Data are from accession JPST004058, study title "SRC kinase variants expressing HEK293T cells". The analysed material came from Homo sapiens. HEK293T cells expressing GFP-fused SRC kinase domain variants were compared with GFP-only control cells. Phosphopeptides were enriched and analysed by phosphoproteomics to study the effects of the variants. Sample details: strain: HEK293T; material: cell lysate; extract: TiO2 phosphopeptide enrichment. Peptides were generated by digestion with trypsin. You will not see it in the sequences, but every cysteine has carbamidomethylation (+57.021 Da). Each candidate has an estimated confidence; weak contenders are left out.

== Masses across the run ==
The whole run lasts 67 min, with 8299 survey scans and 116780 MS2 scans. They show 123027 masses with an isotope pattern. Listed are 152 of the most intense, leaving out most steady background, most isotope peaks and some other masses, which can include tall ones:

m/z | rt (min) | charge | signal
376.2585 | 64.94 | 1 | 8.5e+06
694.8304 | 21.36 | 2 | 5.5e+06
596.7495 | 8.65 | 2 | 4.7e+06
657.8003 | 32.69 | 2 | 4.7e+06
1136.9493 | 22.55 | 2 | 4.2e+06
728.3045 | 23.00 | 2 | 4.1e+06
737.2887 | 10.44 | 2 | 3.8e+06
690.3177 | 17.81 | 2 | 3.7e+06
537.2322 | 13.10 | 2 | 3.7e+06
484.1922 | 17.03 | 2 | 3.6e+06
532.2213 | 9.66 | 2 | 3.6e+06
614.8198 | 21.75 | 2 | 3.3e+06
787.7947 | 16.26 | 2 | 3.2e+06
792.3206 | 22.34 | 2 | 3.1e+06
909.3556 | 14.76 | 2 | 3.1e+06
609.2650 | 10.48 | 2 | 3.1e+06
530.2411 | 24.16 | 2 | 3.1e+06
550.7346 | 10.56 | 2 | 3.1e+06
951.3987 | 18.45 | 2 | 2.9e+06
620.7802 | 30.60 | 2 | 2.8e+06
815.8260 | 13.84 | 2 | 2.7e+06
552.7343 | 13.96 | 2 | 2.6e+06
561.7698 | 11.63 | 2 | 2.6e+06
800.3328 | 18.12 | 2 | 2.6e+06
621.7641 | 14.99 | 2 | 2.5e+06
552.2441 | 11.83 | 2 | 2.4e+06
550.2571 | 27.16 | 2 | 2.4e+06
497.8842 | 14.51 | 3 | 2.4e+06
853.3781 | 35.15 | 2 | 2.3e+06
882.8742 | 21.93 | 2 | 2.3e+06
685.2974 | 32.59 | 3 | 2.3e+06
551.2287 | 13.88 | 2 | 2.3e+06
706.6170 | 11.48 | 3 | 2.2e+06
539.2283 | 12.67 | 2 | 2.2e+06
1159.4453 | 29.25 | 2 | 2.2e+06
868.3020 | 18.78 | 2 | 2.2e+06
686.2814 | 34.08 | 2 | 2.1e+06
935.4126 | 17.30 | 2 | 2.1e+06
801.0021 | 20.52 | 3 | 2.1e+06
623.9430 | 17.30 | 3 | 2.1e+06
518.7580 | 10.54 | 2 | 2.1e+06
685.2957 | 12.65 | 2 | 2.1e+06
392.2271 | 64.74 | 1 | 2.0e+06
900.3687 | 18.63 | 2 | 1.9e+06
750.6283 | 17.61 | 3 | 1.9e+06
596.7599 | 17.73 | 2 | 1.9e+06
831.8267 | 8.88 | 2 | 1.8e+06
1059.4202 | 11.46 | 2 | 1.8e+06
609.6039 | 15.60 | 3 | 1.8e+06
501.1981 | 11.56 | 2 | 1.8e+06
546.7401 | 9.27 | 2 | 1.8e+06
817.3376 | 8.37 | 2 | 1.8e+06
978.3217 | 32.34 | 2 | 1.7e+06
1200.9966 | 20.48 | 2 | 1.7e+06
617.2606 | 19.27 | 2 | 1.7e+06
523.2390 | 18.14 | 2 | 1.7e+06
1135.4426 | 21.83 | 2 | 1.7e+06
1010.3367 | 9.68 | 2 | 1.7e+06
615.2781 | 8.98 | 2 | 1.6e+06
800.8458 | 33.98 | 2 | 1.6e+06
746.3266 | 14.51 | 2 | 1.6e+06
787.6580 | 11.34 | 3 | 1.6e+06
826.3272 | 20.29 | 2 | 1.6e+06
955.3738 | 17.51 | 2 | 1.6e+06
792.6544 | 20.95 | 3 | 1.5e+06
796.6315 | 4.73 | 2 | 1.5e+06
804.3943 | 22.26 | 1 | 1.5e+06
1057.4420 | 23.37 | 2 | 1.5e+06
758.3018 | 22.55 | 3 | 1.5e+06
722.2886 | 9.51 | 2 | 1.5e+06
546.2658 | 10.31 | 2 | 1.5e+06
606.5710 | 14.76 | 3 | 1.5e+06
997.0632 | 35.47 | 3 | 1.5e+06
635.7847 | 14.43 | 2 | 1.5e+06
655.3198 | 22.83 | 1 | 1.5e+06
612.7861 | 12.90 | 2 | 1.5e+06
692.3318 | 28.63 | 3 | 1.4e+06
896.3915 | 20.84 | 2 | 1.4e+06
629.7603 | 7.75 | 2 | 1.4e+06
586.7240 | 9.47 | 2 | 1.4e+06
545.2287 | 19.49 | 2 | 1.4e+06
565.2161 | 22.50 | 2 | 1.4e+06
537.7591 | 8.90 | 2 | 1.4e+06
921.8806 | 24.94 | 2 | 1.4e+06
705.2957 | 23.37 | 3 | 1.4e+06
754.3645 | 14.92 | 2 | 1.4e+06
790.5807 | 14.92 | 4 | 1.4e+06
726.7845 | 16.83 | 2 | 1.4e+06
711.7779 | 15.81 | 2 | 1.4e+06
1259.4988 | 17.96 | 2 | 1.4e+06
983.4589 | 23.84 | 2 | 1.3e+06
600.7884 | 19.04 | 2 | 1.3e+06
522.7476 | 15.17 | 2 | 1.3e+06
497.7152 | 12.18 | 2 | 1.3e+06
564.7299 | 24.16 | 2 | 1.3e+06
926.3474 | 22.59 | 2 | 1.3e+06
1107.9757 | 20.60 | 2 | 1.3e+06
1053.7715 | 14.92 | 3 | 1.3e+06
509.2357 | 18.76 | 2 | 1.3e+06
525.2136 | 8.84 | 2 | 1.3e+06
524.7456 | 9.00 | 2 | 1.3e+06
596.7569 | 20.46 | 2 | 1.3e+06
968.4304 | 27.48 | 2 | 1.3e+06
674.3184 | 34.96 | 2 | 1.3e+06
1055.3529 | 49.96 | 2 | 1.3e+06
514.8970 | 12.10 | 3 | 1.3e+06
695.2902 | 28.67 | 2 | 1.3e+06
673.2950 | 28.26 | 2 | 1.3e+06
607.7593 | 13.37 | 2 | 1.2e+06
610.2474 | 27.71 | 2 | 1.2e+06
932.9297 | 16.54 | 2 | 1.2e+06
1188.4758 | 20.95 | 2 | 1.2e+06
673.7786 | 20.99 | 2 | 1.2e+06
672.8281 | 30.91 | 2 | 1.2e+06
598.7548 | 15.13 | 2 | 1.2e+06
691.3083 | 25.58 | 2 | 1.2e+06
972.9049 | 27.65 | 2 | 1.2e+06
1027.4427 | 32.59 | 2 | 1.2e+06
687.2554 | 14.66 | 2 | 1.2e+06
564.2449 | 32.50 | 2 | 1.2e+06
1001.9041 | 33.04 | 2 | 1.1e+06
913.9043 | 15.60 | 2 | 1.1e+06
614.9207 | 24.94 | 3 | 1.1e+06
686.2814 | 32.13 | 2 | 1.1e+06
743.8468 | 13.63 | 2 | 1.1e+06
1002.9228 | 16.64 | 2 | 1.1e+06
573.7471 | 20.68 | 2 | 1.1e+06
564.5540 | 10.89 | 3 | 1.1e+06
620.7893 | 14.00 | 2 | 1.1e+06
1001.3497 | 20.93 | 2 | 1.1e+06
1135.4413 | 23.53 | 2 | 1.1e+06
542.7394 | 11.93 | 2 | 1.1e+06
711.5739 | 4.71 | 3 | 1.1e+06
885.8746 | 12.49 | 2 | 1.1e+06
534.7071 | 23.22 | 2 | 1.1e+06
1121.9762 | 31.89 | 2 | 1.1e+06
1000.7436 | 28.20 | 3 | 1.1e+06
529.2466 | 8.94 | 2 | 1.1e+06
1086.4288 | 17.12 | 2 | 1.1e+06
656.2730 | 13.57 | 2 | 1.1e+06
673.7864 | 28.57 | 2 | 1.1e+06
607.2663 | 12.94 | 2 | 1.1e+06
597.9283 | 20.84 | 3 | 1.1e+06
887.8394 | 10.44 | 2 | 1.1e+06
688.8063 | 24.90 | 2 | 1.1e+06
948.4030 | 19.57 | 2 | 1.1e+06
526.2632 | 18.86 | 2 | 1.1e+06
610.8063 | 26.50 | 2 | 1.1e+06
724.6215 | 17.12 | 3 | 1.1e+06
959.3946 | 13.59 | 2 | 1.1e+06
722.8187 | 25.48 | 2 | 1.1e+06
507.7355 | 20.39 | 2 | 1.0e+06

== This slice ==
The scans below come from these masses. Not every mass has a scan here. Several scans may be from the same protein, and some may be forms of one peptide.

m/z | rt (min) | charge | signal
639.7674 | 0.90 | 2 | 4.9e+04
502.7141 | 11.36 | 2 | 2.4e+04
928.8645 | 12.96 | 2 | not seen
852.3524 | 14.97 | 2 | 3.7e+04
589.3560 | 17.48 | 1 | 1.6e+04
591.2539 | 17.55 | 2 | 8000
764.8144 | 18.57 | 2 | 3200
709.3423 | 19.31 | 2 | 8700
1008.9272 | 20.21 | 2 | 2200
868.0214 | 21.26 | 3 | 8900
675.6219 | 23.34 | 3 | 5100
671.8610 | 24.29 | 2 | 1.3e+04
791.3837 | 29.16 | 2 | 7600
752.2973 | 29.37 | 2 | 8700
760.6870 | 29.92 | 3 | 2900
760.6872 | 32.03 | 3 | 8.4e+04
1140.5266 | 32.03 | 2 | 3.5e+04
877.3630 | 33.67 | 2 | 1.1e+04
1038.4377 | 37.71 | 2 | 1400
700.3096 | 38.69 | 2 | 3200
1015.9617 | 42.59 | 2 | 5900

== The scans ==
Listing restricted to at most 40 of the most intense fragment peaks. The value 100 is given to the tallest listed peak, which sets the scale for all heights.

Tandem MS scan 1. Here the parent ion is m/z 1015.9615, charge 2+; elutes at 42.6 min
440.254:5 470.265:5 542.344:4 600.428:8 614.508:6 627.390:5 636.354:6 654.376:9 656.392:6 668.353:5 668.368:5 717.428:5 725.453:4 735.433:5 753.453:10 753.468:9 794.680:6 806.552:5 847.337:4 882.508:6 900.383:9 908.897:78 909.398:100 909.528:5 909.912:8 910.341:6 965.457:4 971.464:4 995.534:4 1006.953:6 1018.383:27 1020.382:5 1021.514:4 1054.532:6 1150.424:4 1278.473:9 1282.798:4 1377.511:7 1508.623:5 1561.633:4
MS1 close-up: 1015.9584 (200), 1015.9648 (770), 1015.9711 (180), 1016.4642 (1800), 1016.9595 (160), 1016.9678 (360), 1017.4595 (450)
Candidate: TIPGTALVEMGDEY(ph)AVER (90%)
Protein: Heterogeneous nuclear ribonucleoprotein L-like (HNRNPLL, Q8WVV9)
Peak assignments:
440.254 5 int(PGTAL)
470.265 5 b5+
542.344 4 ?
600.428 8 ?
614.508 6 ?
627.390 5 ?
636.354 6 ?
654.376 9 b7+
656.392 6 ?
668.353 5 ?
668.368 5 ?
717.428 5 ?
725.453 4 a8+
735.433 5 b8-H2O+
753.453 10 b8+
753.468 9 ?
794.680 6 ?
806.552 5 ?
847.337 4 ?
882.508 6 b9+
900.383 9 y16-NH3++
908.897 78 y16++
909.398 100 y16++ M+1
909.528 5 ?
909.912 8 ?
910.341 6 ?
965.457 4 ?
971.464 4 ?
995.534 4 b10-H2O+
1006.953 6 parent-H2O++
1018.383 27 y8+
1020.382 5 ?
1021.514 4 ?
1054.532 6 ?
1150.424 4 ?
1278.473 9 y10+
1282.798 4 ?
1377.511 7 ?
1508.623 5 ?
1561.633 4 y13+

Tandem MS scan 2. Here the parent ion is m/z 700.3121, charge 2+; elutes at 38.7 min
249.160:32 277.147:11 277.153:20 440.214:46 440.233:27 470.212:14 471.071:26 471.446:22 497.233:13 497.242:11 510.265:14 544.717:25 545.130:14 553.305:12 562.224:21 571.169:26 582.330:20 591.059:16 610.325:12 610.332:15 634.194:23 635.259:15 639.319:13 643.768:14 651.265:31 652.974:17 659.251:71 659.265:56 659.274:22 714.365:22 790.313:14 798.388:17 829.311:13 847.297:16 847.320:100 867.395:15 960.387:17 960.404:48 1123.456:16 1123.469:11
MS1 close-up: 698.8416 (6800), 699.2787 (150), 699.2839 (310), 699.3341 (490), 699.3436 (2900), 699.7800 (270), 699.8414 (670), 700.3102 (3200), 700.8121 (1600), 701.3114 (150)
Candidate: LYYLGMPY(ph)GSR (98%)
Protein: Dipeptidyl peptidase 9 (DPP9, Q86TI2)
Peak assignments:
249.160 32 a2+
277.147 11 ?
277.153 20 b2+
440.214 46 b3+
440.233 27 ?
470.212 14 ?
471.071 26 ?
471.446 22 ?
497.233 13 ?
497.242 11 int(YYLG)
510.265 14 ?
544.717 25 ?
545.130 14 ?
553.305 12 b4+
562.224 21 ?
571.169 26 ?
582.330 20 a5+
591.059 16 ?
610.325 12 b5+
610.332 15 ?
634.194 23 ?
635.259 15 y10-NH3++
639.319 13 ?
643.768 14 y10++
651.265 31 ?
652.974 17 ?
659.251 71 y5+
659.265 56 ?
659.274 22 ?
714.365 22 ?
790.313 14 ?
798.388 17 ?
829.311 13 y7-H2O+
847.297 16 ?
847.320 100 y7+
867.395 15 ?
960.387 17 ?
960.404 48 y8+
1123.456 16 ?
1123.469 11 y9+

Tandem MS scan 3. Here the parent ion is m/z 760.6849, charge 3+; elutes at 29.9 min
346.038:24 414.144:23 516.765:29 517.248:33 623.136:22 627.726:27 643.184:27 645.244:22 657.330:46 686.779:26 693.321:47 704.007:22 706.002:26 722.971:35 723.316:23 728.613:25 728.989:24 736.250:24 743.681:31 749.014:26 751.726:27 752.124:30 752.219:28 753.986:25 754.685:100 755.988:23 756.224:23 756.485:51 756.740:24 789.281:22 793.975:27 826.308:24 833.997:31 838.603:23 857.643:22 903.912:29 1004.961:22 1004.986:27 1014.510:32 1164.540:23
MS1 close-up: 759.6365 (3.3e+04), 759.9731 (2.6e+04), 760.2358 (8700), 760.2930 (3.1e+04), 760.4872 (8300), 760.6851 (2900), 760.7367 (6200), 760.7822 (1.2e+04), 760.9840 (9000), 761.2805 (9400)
Candidate: SPSTTY(ph)LHTPTPSEDAAIPSK (45%); else something unlisted (55%)
Protein: Chromatin assembly factor 1 subunit A (CHAF1A, Q13111), if the peptide is right
Peak assignments:
346.038 24 ?
414.144 23 ?
516.765 29 ?
517.248 33 ?
623.136 22 ?
627.726 27 ?
643.184 27 ?
645.244 22 ?
657.330 46 y13++
686.779 26 ?
693.321 47 ?
704.007 22 ?
706.002 26 ?
722.971 35 ?
723.316 23 ?
728.613 25 ?
728.989 24 ?
736.250 24 ?
743.681 31 ?
749.014 26 ?
751.726 27 ?
752.124 30 ?
752.219 28 ?
753.986 25 ?
754.685 100 parent-H2O+++
755.988 23 ?
756.224 23 ?
756.485 51 ?
756.740 24 ?
789.281 22 ?
793.975 27 ?
826.308 24 ?
833.997 31 ?
838.603 23 ?
857.643 22 ?
903.912 29 y16++
1004.961 22 y18++
1004.986 27 ?
1014.510 32 y10+
1164.540 23 ?

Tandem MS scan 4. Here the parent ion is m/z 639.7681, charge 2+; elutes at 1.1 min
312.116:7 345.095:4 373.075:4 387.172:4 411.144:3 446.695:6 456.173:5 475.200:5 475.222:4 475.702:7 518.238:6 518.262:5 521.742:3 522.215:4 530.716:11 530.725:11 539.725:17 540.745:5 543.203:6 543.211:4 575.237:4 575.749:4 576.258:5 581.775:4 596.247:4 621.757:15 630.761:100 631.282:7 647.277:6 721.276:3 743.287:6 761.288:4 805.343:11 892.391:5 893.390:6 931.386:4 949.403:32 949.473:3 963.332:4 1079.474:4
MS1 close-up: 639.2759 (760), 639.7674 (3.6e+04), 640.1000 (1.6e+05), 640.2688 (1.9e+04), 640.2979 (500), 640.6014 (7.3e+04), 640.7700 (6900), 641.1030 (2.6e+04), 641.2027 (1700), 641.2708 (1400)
Candidate: EAEGSSAEY(ph)KK (99%)
Protein: Nuclear autoantigenic sperm protein (NASP, P49321)
Peak assignments:
312.116 7 b3-H2O+
345.095 4 ?
373.075 4 int(EY(ph))
387.172 4 ?
411.144 3 ?
446.695 6 y7++
456.173 5 b5-H2O+
475.200 5 y8++
475.222 4 ?
475.702 7 ?
518.238 6 y3+
518.262 5 ?
521.742 3 ?
522.215 4 ?
530.716 11 ?
530.725 11 y9-H2O++
539.725 17 y9++
540.745 5 ?
543.203 6 b6-H2O+
543.211 4 ?
575.237 4 y10++
575.749 4 ?
576.258 5 ?
581.775 4 ?
596.247 4 ?
621.757 15 ?
630.761 100 parent-H2O++
631.282 7 ?
647.277 6 y4+
721.276 3 ?
743.287 6 b8-H2O+
761.288 4 b8+
805.343 11 y6+
892.391 5 y7+
893.390 6 ?
931.386 4 y8-H2O+
949.403 32 y8+
949.473 3 ?
963.332 4 ?
1079.474 4 ?

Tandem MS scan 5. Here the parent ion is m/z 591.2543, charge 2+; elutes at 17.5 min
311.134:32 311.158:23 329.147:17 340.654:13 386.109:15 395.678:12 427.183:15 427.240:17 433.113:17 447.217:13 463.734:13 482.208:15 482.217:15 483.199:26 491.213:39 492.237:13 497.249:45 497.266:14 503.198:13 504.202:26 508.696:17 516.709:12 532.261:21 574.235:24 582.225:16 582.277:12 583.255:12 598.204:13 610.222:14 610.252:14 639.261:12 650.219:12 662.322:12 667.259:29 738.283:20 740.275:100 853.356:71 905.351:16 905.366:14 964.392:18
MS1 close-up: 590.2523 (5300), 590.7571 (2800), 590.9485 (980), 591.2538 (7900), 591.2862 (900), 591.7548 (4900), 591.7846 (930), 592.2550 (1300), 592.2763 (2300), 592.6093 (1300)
Candidate: EAQLY(ph)AAQAH (80%); else something unlisted (20%)
Protein: Nuclear autoantigenic sperm protein (NASP, P49321), if the peptide is right
Peak assignments:
311.134 32 b3-H2O+
311.158 23 ?
329.147 17 b3+
340.654 13 ?
386.109 15 int(Y(ph)AA)
395.678 12 ?
427.183 15 y7++
427.240 17 ?
433.113 17 ?
447.217 13 ?
463.734 13 ?
482.208 15 ?
482.217 15 ?
483.199 26 ?
491.213 39 y8++
492.237 13 ?
497.249 45 y5+
497.266 14 ?
503.198 13 ?
504.202 26 ?
508.696 17 ?
516.709 12 ?
532.261 21 ?
574.235 24 ?
582.225 16 ?
582.277 12 ?
583.255 12 ?
598.204 13 ?
610.222 14 ?
610.252 14 ?
639.261 12 ?
650.219 12 ?
662.322 12 ?
667.259 29 b5-H2O+
738.283 20 b6-H2O+
740.275 100 y6+
853.356 71 y7+
905.351 16 ?
905.366 14 ?
964.392 18 y8-NH3+

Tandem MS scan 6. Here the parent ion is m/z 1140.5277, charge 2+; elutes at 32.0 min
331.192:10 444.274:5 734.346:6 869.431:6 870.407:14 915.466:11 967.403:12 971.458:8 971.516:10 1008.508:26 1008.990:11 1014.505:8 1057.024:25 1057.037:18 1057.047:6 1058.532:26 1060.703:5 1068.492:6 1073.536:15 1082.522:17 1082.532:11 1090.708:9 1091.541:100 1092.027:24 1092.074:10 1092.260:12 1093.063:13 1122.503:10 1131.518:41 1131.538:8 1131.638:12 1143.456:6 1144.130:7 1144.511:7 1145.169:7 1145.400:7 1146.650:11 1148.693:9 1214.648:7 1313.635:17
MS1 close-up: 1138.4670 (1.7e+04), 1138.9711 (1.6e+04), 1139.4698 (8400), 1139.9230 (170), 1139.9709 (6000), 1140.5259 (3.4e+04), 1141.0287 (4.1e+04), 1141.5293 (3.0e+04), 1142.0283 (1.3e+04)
Candidate: S(ph)PSTTYLHTPTPSEDAAIPSK (90%)
Protein: Chromatin assembly factor 1 subunit A (CHAF1A, Q13111)
Peak assignments:
331.192 10 y3+
444.274 5 y4+
734.346 6 ?
869.431 6 b8-H3PO4+
870.407 14 ?
915.466 11 ?
967.403 12 b8+
971.458 8 ?
971.516 10 ?
1008.508 26 y19++
1008.990 11 ?
1014.505 8 y10+
1057.024 25 y20++
1057.037 18 ?
1057.047 6 ?
1058.532 26 ?
1060.703 5 ?
1068.492 6 ?
1073.536 15 ?
1082.522 17 ?
1082.532 11 ?
1090.708 9 ?
1091.541 100 parent-H3PO4++
1092.027 24 ?
1092.074 10 ?
1092.260 12 ?
1093.063 13 ?
1122.503 10 ?
1131.518 41 parent-H2O++
1131.538 8 ?
1131.638 12 ?
1143.456 6 ?
1144.130 7 ?
1144.511 7 ?
1145.169 7 ?
1145.400 7 ?
1146.650 11 ?
1148.693 9 ?
1214.648 7 ?
1313.635 17 y13+

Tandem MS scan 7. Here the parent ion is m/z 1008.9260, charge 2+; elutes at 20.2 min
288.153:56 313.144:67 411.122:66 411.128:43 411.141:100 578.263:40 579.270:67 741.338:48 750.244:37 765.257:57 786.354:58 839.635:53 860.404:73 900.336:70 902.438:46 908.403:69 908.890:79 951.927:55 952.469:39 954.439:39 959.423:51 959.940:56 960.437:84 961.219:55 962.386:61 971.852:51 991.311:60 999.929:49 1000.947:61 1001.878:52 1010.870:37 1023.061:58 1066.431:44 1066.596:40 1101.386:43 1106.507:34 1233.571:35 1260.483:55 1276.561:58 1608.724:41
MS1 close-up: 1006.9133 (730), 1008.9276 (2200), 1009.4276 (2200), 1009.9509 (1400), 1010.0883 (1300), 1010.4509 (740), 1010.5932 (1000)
Candidate: SNPHAAYPNPGPSTS(ph)QPQS (20%); else SNPHAAYPNPGPS(ph)TSQPQS (15%); else SNPHAAYPNPGPSTSQPQS(ph) (10%); else SNPHAAYPNPGPST(ph)SQPQS (5%); else something unlisted (50%)
Protein: Cyclin-dependent kinase 8 (CDK8, P49336), if the peptide is right
Peak assignments for the leading candidate:
288.153 56 ?
313.144 67 ?
411.122 66 ?
411.128 43 ?
411.141 100 ?
578.263 40 b6+
579.270 67 ?
741.338 48 b7+
750.244 37 ?
765.257 57 ?
786.354 58 ?
839.635 53 ?
860.404 73 ?
900.336 70 ?
902.438 46 ?
908.403 69 y17++
908.890 79 ?
951.927 55 ?
952.469 39 ?
954.439 39 ?
959.423 51 ?
959.940 56 parent-H3PO4++
960.437 84 parent-H3PO4++ M+1
961.219 55 ?
962.386 61 ?
971.852 51 ?
991.311 60 ?
999.929 49 parent-H2O++
1000.947 61 ?
1001.878 52 ?
1010.870 37 ?
1023.061 58 ?
1066.431 44 ?
1066.596 40 ?
1101.386 43 ?
1106.507 34 b11+
1233.571 35 ?
1260.483 55 ?
1276.561 58 ?
1608.724 41 ?

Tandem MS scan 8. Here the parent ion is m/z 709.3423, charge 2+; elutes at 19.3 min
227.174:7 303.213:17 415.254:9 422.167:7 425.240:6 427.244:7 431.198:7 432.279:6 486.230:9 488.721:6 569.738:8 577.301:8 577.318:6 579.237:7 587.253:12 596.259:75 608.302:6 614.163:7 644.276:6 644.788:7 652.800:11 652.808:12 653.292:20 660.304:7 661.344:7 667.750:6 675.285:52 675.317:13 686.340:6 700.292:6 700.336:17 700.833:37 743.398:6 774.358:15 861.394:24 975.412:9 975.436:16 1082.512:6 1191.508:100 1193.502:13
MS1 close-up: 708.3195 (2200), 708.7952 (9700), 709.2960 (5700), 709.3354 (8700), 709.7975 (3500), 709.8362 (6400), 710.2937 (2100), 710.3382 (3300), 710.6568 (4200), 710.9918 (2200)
Candidate: LISENSVY(ph)EKR (99%)
Protein: Chromatin assembly factor 1 subunit A (CHAF1A, Q13111)
Peak assignments:
227.174 7 b2+
303.213 17 y2+
415.254 9 ?
422.167 7 ?
425.240 6 b4-H2O+
427.244 7 ?
431.198 7 y6++
432.279 6 ?
486.230 9 ?
488.721 6 ?
569.738 8 ?
577.301 8 ?
577.318 6 ?
579.237 7 ?
587.253 12 y9-H2O++
596.259 75 y9++
608.302 6 ?
614.163 7 ?
644.276 6 y10-NH3++
644.788 7 ?
652.800 11 y10++
652.808 12 ?
653.292 20 ?
660.304 7 ?
661.344 7 ?
667.750 6 ?
675.285 52 y4+
675.317 13 ?
686.340 6 ?
700.292 6 ?
700.336 17 parent-H2O++
700.833 37 parent-NH3++
743.398 6 b7+
774.358 15 y5+
861.394 24 y6+
975.412 9 ?
975.436 16 y7+
1082.512 6 ?
1191.508 100 y9+
1193.502 13 ?

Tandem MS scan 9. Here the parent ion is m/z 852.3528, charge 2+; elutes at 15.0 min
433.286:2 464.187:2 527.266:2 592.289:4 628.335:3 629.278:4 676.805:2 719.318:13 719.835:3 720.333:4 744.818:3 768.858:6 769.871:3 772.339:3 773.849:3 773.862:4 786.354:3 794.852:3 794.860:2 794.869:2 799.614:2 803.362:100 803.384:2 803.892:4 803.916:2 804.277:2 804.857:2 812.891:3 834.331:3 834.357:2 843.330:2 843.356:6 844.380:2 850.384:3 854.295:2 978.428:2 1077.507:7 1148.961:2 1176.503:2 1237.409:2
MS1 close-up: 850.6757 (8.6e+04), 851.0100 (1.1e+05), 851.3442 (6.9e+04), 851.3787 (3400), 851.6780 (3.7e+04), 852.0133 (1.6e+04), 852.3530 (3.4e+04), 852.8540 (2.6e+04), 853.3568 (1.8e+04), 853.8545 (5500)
Candidate: S(ph)VSGTDVQEECREK (90%)
Protein: Nuclear autoantigenic sperm protein (NASP, P49321)
Peak assignments:
433.286 2 ?
464.187 2 ?
527.266 2 ?
592.289 4 y4+
628.335 3 ?
629.278 4 ?
676.805 2 ?
719.318 13 y12++
719.835 3 ?
720.333 4 ?
744.818 3 ?
768.858 6 y13++
769.871 3 ?
772.339 3 ?
773.849 3 ?
773.862 4 ?
786.354 3 ?
794.852 3 ?
794.860 2 ?
794.869 2 ?
799.614 2 ?
803.362 100 parent-H3PO4++
803.384 2 ?
803.892 4 ?
803.916 2 ?
804.277 2 ?
804.857 2 ?
812.891 3 ?
834.331 3 ?
834.357 2 ?
843.330 2 ?
843.356 6 parent-H2O++
844.380 2 ?
850.384 3 y6+
854.295 2 ?
978.428 2 y7+
1077.507 7 y8+
1148.961 2 ?
1176.503 2 ?
1237.409 2 ?

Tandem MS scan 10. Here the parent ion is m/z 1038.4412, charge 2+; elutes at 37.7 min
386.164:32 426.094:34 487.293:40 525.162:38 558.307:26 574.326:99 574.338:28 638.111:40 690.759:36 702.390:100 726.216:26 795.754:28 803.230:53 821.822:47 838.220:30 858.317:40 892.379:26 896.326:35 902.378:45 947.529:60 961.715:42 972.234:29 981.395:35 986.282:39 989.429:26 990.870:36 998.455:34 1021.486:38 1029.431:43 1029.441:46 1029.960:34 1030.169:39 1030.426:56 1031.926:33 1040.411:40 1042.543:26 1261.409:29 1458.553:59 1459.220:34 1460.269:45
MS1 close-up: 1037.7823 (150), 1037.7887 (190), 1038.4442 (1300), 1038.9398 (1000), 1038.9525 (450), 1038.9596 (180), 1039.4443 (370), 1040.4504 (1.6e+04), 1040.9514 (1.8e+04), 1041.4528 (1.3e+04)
Candidate: QEQEDY(ph)QEMLQSLAQR (65%); else something unlisted (35%)
Protein: Regulator of nonsense transcripts 2 (UPF2, Q9HAU5), if the peptide is right
Peak assignments:
386.164 32 b3+
426.094 34 ?
487.293 40 y4+
525.162 38 ?
558.307 26 ?
574.326 99 y5+
574.338 28 ?
638.111 40 ?
690.759 36 ?
702.390 100 y6+
726.216 26 ?
795.754 28 ?
803.230 53 ?
821.822 47 ?
838.220 30 ?
858.317 40 ?
892.379 26 ?
896.326 35 ?
902.378 45 ?
947.529 60 ?
961.715 42 ?
972.234 29 ?
981.395 35 ?
986.282 39 ?
989.429 26 parent-H3PO4++
990.870 36 ?
998.455 34 ?
1021.486 38 ?
1029.431 43 parent-H2O++
1029.441 46 ?
1029.960 34 ?
1030.169 39 ?
1030.426 56 ?
1031.926 33 ?
1040.411 40 ?
1042.543 26 ?
1261.409 29 b9+
1458.553 59 ?
1459.220 34 ?
1460.269 45 ?

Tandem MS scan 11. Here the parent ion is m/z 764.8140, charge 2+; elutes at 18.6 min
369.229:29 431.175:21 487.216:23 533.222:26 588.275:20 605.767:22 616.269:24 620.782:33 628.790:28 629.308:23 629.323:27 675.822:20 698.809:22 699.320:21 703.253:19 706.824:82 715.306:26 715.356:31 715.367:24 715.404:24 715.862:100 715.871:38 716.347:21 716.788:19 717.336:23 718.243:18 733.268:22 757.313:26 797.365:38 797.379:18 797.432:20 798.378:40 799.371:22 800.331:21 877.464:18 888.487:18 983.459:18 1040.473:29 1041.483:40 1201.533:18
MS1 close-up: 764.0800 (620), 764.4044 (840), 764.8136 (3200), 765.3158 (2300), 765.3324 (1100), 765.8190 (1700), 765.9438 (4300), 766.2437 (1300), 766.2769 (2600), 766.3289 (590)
Candidate: SSS(ph)FGSVSTSSNSSK (65%); else S(ph)SSFGSVSTSSNSSK (15%); else SS(ph)SFGSVSTSSNSSK (10%)
Protein: Sorting nexin-16 (SNX16, P57768)
Peak assignments for the leading candidate:
369.229 29 ?
431.175 21 ?
487.216 23 ?
533.222 26 ?
588.275 20 ?
605.767 22 ?
616.269 24 ?
620.782 33 ?
628.790 28 y13-H3PO4++
629.308 23 ?
629.323 27 ?
675.822 20 ?
698.809 22 ?
699.320 21 ?
703.253 19 ?
706.824 82 ?
715.306 26 ?
715.356 31 ?
715.367 24 ?
715.404 24 ?
715.862 100 ?
715.871 38 ?
716.347 21 ?
716.788 19 ?
717.336 23 ?
718.243 18 ?
733.268 22 ?
757.313 26 ?
797.365 38 y8+
797.379 18 ?
797.432 20 ?
798.378 40 ?
799.371 22 ?
800.331 21 ?
877.464 18 ?
888.487 18 ?
983.459 18 y10+
1040.473 29 y11+
1041.483 40 ?
1201.533 18 ?

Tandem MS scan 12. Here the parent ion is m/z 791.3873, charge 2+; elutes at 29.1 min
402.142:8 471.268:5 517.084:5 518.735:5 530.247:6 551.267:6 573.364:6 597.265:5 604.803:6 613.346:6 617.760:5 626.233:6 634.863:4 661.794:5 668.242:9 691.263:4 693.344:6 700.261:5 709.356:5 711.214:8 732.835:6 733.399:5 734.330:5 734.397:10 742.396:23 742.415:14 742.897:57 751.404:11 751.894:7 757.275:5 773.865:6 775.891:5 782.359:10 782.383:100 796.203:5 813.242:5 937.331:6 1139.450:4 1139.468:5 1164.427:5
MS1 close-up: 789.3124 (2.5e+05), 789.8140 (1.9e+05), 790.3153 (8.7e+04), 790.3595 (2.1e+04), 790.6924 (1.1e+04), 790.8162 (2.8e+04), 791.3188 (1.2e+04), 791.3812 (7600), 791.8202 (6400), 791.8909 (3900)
Candidate: ES(ph)QRSGNVAELALK (30%); else ESQRS(ph)GNVAELALK (25%); else something unlisted (45%)
Protein: Nuclear autoantigenic sperm protein (NASP, P49321), if the peptide is right
Peak assignments for the leading candidate:
402.142 8 ?
471.268 5 ?
517.084 5 ?
518.735 5 ?
530.247 6 ?
551.267 6 ?
573.364 6 y5+
597.265 5 ?
604.803 6 ?
613.346 6 ?
617.760 5 b11-NH3++
626.233 6 ?
634.863 4 y12-NH3++
661.794 5 b12++
668.242 9 b5+
691.263 4 ?
693.344 6 ?
700.261 5 ?
709.356 5 ?
711.214 8 ?
732.835 6 ?
733.399 5 ?
734.330 5 ?
734.397 10 ?
742.396 23 parent-H3PO4++
742.415 14 ?
742.897 57 ?
751.404 11 ?
751.894 7 ?
757.275 5 ?
773.865 6 ?
775.891 5 ?
782.359 10 ?
782.383 100 parent-H2O++
796.203 5 ?
813.242 5 ?
937.331 6 ?
1139.450 4 ?
1139.468 5 ?
1164.427 5 ?

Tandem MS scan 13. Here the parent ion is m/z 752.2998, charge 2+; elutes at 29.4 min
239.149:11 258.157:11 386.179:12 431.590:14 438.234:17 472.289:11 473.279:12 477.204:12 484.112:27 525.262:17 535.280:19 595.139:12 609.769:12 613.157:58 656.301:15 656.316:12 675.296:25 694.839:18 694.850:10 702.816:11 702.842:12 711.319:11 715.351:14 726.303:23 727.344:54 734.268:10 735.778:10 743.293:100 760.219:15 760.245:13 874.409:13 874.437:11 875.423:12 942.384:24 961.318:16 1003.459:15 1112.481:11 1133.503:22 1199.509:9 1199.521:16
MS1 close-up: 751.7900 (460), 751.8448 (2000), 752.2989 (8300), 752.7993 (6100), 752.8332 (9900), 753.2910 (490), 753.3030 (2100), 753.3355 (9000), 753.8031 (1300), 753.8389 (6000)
Candidate: QY(ph)EEFAMSYQK (99%)
Protein: Regulator of nonsense transcripts 2 (UPF2, Q9HAU5)
Peak assignments:
239.149 11 ?
258.157 11 ?
386.179 12 ?
431.590 14 ?
438.234 17 y3+
472.289 11 ?
473.279 12 ?
477.204 12 ?
484.112 27 b3-NH3+
525.262 17 y4+
535.280 19 ?
595.139 12 ?
609.769 12 ?
613.157 58 b4-NH3+
656.301 15 y5+
656.316 12 ?
675.296 25 ?
694.839 18 ?
694.850 10 ?
702.816 11 ?
702.842 12 ?
711.319 11 ?
715.351 14 ?
726.303 23 ?
727.344 54 y6+
734.268 10 ?
735.778 10 ?
743.293 100 parent-H2O++
760.219 15 b5-NH3+
760.245 13 ?
874.409 13 y7+
874.437 11 ?
875.423 12 ?
942.384 24 ?
961.318 16 b7-H2O+
1003.459 15 y8+
1112.481 11 ?
1133.503 22 ?
1199.509 9 ?
1199.521 16 ?

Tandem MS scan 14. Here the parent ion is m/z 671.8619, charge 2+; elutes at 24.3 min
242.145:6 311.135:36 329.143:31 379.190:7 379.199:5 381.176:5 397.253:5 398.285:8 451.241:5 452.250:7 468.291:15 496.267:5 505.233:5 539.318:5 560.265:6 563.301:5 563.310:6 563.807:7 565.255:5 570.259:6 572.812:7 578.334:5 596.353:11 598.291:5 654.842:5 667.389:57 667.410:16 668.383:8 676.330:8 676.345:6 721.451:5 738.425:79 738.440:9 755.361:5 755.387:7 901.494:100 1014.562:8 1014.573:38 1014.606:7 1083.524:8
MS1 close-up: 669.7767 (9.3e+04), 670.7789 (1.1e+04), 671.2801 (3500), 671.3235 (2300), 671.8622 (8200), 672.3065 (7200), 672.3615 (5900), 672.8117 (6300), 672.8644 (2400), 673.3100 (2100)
Candidate: EAQLYAAQAHLK (99%)
Protein: Nuclear autoantigenic sperm protein (NASP, P49321)
Peak assignments:
242.145 6 ?
311.135 36 b3-H2O+
329.143 31 b3+
379.190 7 ?
379.199 5 ?
381.176 5 ?
397.253 5 y3+
398.285 8 ?
451.241 5 y8++
452.250 7 ?
468.291 15 y4+
496.267 5 ?
505.233 5 ?
539.318 5 ?
560.265 6 ?
563.301 5 ?
563.310 6 y10-NH3++
563.807 7 y10-NH3++ M+1
565.255 5 ?
570.259 6 ?
572.812 7 ?
578.334 5 ?
596.353 11 y5+
598.291 5 ?
654.842 5 ?
667.389 57 y6+
667.410 16 ?
668.383 8 ?
676.330 8 b6+
676.345 6 ?
721.451 5 ?
738.425 79 y7+
738.440 9 ?
755.361 5 ?
755.387 7 ?
901.494 100 y8+
1014.562 8 ?
1014.573 38 y9+
1014.606 7 ?
1083.524 8 b10+

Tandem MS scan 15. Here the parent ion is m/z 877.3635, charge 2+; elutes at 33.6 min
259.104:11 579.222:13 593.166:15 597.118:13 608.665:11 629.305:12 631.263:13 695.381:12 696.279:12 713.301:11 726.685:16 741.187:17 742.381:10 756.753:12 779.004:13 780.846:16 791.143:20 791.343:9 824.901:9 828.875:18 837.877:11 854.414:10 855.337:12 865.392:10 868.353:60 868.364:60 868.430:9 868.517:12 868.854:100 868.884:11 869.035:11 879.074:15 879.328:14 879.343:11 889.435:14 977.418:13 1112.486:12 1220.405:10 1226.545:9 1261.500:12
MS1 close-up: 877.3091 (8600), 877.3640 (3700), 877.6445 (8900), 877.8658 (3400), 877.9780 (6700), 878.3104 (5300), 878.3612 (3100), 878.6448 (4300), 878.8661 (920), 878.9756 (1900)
Candidate: ERVEDLFEY(ph)EGCK (90%)
Protein: Cyclin-dependent kinase 8 (CDK8, P49336) (or a close relative)
Peak assignments:
259.104 11 ?
579.222 13 ?
593.166 15 ?
597.118 13 ?
608.665 11 ?
629.305 12 ?
631.263 13 b9++
695.381 12 ?
696.279 12 ?
713.301 11 ?
726.685 16 ?
741.187 17 ?
742.381 10 b6+
756.753 12 ?
779.004 13 ?
780.846 16 ?
791.143 20 ?
791.343 9 ?
824.901 9 ?
828.875 18 ?
837.877 11 ?
854.414 10 ?
855.337 12 ?
865.392 10 ?
868.353 60 parent-H2O++
868.364 60 ?
868.430 9 ?
868.517 12 ?
868.854 100 parent-NH3++
868.884 11 ?
869.035 11 ?
879.074 15 ?
879.328 14 ?
879.343 11 ?
889.435 14 b7+
977.418 13 ?
1112.486 12 ?
1220.405 10 ?
1226.545 9 ?
1261.500 12 b9+

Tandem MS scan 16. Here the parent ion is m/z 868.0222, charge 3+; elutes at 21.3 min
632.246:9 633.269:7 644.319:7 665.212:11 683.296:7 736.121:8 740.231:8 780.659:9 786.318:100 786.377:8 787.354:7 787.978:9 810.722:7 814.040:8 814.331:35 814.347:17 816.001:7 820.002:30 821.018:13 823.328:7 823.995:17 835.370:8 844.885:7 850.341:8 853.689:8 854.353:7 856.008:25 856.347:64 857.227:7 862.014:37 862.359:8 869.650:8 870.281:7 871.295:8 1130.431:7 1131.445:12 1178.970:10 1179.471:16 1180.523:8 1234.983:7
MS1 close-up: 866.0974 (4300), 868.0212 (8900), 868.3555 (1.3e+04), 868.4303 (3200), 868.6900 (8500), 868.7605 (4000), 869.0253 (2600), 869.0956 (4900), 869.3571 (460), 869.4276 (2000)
Candidate: unknown

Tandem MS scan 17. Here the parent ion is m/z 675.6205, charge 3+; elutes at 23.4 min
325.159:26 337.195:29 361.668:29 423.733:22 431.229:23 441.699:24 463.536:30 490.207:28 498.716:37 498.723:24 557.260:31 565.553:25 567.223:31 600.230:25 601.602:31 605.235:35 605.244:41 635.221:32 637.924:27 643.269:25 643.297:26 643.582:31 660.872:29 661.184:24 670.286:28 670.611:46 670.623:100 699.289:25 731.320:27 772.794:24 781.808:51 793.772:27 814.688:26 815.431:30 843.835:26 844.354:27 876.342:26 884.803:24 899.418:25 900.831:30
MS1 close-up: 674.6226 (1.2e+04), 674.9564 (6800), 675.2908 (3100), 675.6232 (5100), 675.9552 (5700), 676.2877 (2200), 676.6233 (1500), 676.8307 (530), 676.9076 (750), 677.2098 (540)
Candidate: VLNHGYDDDNHDY(ph)IVR (55%); else VLNHGY(ph)DDDNHDYIVR (5%); else something unlisted (40%)
Protein: Dual specificity tyrosine-phosphorylation-regulated kinase 1B (DYRK1B, Q9Y463), if the peptide is right
Peak assignments for the leading candidate:
325.159 26 ?
337.195 29 ?
361.668 29 ?
423.733 22 ?
431.229 23 ?
441.699 24 y6++
463.536 30 ?
490.207 28 y7-NH3++
498.716 37 y7++
498.723 24 ?
557.260 31 ?
565.553 25 ?
567.223 31 ?
600.230 25 ?
601.602 31 ?
605.235 35 y9-NH3++
605.244 41 ?
635.221 32 ?
637.924 27 ?
643.269 25 ?
643.297 26 ?
643.582 31 ?
660.872 29 ?
661.184 24 ?
670.286 28 ?
670.611 46 ?
670.623 100 ?
699.289 25 ?
731.320 27 ?
772.794 24 y12-NH3++
781.808 51 ?
793.772 27 ?
814.688 26 ?
815.431 30 ?
843.835 26 ?
844.354 27 ?
876.342 26 b14++
884.803 24 ?
899.418 25 ?
900.831 30 ?

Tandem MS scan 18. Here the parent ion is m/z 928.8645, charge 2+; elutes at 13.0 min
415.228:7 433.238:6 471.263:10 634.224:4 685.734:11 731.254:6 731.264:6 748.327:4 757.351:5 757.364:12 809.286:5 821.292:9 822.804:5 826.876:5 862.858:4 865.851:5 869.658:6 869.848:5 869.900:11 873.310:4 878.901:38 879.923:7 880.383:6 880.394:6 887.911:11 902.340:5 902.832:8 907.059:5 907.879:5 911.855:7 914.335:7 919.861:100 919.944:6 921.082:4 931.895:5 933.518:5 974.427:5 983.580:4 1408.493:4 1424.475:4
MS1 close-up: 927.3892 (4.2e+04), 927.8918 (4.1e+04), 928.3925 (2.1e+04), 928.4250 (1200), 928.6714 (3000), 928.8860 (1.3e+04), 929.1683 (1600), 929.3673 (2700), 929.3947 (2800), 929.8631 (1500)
Candidate: ETY(ph)EEDREYESQAK (30%); else ETYEEDREY(ph)ESQAK (15%); else ET(ph)YEEDREYESQAK (5%); else something unlisted (50%)
Protein: Heterogeneous nuclear ribonucleoprotein L-like (HNRNPLL, Q8WVV9), if the peptide is right
Peak assignments for the leading candidate:
415.228 7 y4-H2O+
433.238 6 y4+
471.263 10 ?
634.224 4 ?
685.734 11 ?
731.254 6 ?
731.264 6 ?
748.327 4 ?
757.351 5 ?
757.364 12 ?
809.286 5 ?
821.292 9 ?
822.804 5 ?
826.876 5 ?
862.858 4 ?
865.851 5 ?
869.658 6 ?
869.848 5 ?
869.900 11 ?
873.310 4 ?
878.901 38 ?
879.923 7 ?
880.383 6 ?
880.394 6 ?
887.911 11 ?
902.340 5 ?
902.832 8 ?
907.059 5 ?
907.879 5 ?
911.855 7 ?
914.335 7 ?
919.861 100 parent-H2O++
919.944 6 ?
921.082 4 ?
931.895 5 ?
933.518 5 ?
974.427 5 ?
983.580 4 ?
1408.493 4 ?
1424.475 4 b10+

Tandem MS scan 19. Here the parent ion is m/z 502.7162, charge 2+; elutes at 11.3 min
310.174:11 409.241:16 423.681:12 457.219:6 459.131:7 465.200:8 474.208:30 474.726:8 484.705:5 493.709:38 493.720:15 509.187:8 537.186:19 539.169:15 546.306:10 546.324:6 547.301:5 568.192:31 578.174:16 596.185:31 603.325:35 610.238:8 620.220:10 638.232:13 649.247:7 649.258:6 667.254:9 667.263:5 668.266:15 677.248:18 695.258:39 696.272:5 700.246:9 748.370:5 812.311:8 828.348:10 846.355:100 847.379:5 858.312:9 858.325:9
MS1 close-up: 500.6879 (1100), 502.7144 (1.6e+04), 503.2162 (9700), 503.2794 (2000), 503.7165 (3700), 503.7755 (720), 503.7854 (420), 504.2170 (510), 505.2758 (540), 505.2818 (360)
Candidate: GTY(ph)GHVYK (99%)
Protein: Cyclin-dependent kinase 8 (CDK8, P49336) (or a close relative)
Peak assignments:
310.174 11 y2+
409.241 16 y3+
423.681 12 y6++
457.219 6 int(GHVY)
459.131 7 b4+
465.200 8 y7-H2O++
474.208 30 y7++
474.726 8 ?
484.705 5 ?
493.709 38 parent-H2O++
493.720 15 ?
509.187 8 ?
537.186 19 int(Y(ph)GHV)
539.169 15 int(TY(ph)GH)
546.306 10 y4+
546.324 6 ?
547.301 5 ?
568.192 31 a5+
578.174 16 b5-H2O+
596.185 31 b5+
603.325 35 y5+
610.238 8 ?
620.220 10 ?
638.232 13 ?
649.247 7 ?
649.258 6 ?
667.254 9 ?
667.263 5 a6+
668.266 15 ?
677.248 18 b6-H2O+
695.258 39 b6+
696.272 5 ?
700.246 9 ?
748.370 5 ?
812.311 8 ?
828.348 10 ?
846.355 100 y6+
847.379 5 ?
858.312 9 b7+
858.325 9 ?

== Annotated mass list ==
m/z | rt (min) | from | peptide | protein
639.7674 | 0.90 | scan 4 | EAEGSSAEY(ph)KK | NASP
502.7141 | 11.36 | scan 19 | GTY(ph)GHVYK | CDK8 (or a close relative)
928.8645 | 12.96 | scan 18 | ETY(ph)EEDREYESQAK (only a guess) | HNRNPLL, if the peptide is right
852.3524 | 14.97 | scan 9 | S(ph)VSGTDVQEECREK | NASP
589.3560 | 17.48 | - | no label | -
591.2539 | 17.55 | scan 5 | EAQLY(ph)AAQAH (uncertain) | NASP, if the peptide is right
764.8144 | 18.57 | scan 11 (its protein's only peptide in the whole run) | SSS(ph)FGSVSTSSNSSK (site uncertain) | SNX16 (rests on one peptide)
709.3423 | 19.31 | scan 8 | LISENSVY(ph)EKR | CHAF1A
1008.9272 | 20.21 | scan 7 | SNPHAAYPNPGPSTS(ph)QPQS (only a guess) | CDK8, if the peptide is right
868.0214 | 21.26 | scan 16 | no label | -
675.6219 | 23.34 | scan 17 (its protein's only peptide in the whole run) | VLNHGYDDDNHDY(ph)IVR (uncertain) | DYRK1B, if the peptide is right (rests on one peptide)
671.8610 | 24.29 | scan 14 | EAQLYAAQAHLK | NASP
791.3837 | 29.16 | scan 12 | ES(ph)QRSGNVAELALK (only a guess) | NASP, if the peptide is right
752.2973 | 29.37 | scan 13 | QY(ph)EEFAMSYQK | UPF2
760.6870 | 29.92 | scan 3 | SPSTTY(ph)LHTPTPSEDAAIPSK (only a guess) | CHAF1A, if the peptide is right
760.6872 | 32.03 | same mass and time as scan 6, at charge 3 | S(ph)PSTTYLHTPTPSEDAAIPSK | CHAF1A
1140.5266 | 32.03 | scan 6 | S(ph)PSTTYLHTPTPSEDAAIPSK | CHAF1A
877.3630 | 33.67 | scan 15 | ERVEDLFEY(ph)EGCK | CDK8 (or a close relative)
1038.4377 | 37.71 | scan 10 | QEQEDY(ph)QEMLQSLAQR (uncertain) | UPF2, if the peptide is right
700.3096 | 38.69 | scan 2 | LYYLGMPY(ph)GSR | DPP9
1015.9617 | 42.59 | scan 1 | TIPGTALVEMGDEY(ph)AVER | HNRNPLL

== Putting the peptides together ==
- Scans 4, 9 and 14: 3 peptides of Nuclear autoantigenic sperm protein (NASP, P49321). These scans cover residues 244-257, 536-547 and 627-637 of its 788 residues. Scans 5 and 12 may belong here too.
- Scans 6 and 8: 2 peptides of Chromatin assembly factor 1 subunit A (CHAF1A, Q13111). These scans cover residues 775-795 and 801-811 of its 956 residues. Scan 3 may belong here too.
- Scans 15 and 19: 2 peptides of Cyclin-dependent kinase 8 (CDK8, P49336). These scans cover residues 14-26 and 30-37 of its 464 residues. Each could also come from a close relative. Scan 7 may belong here too.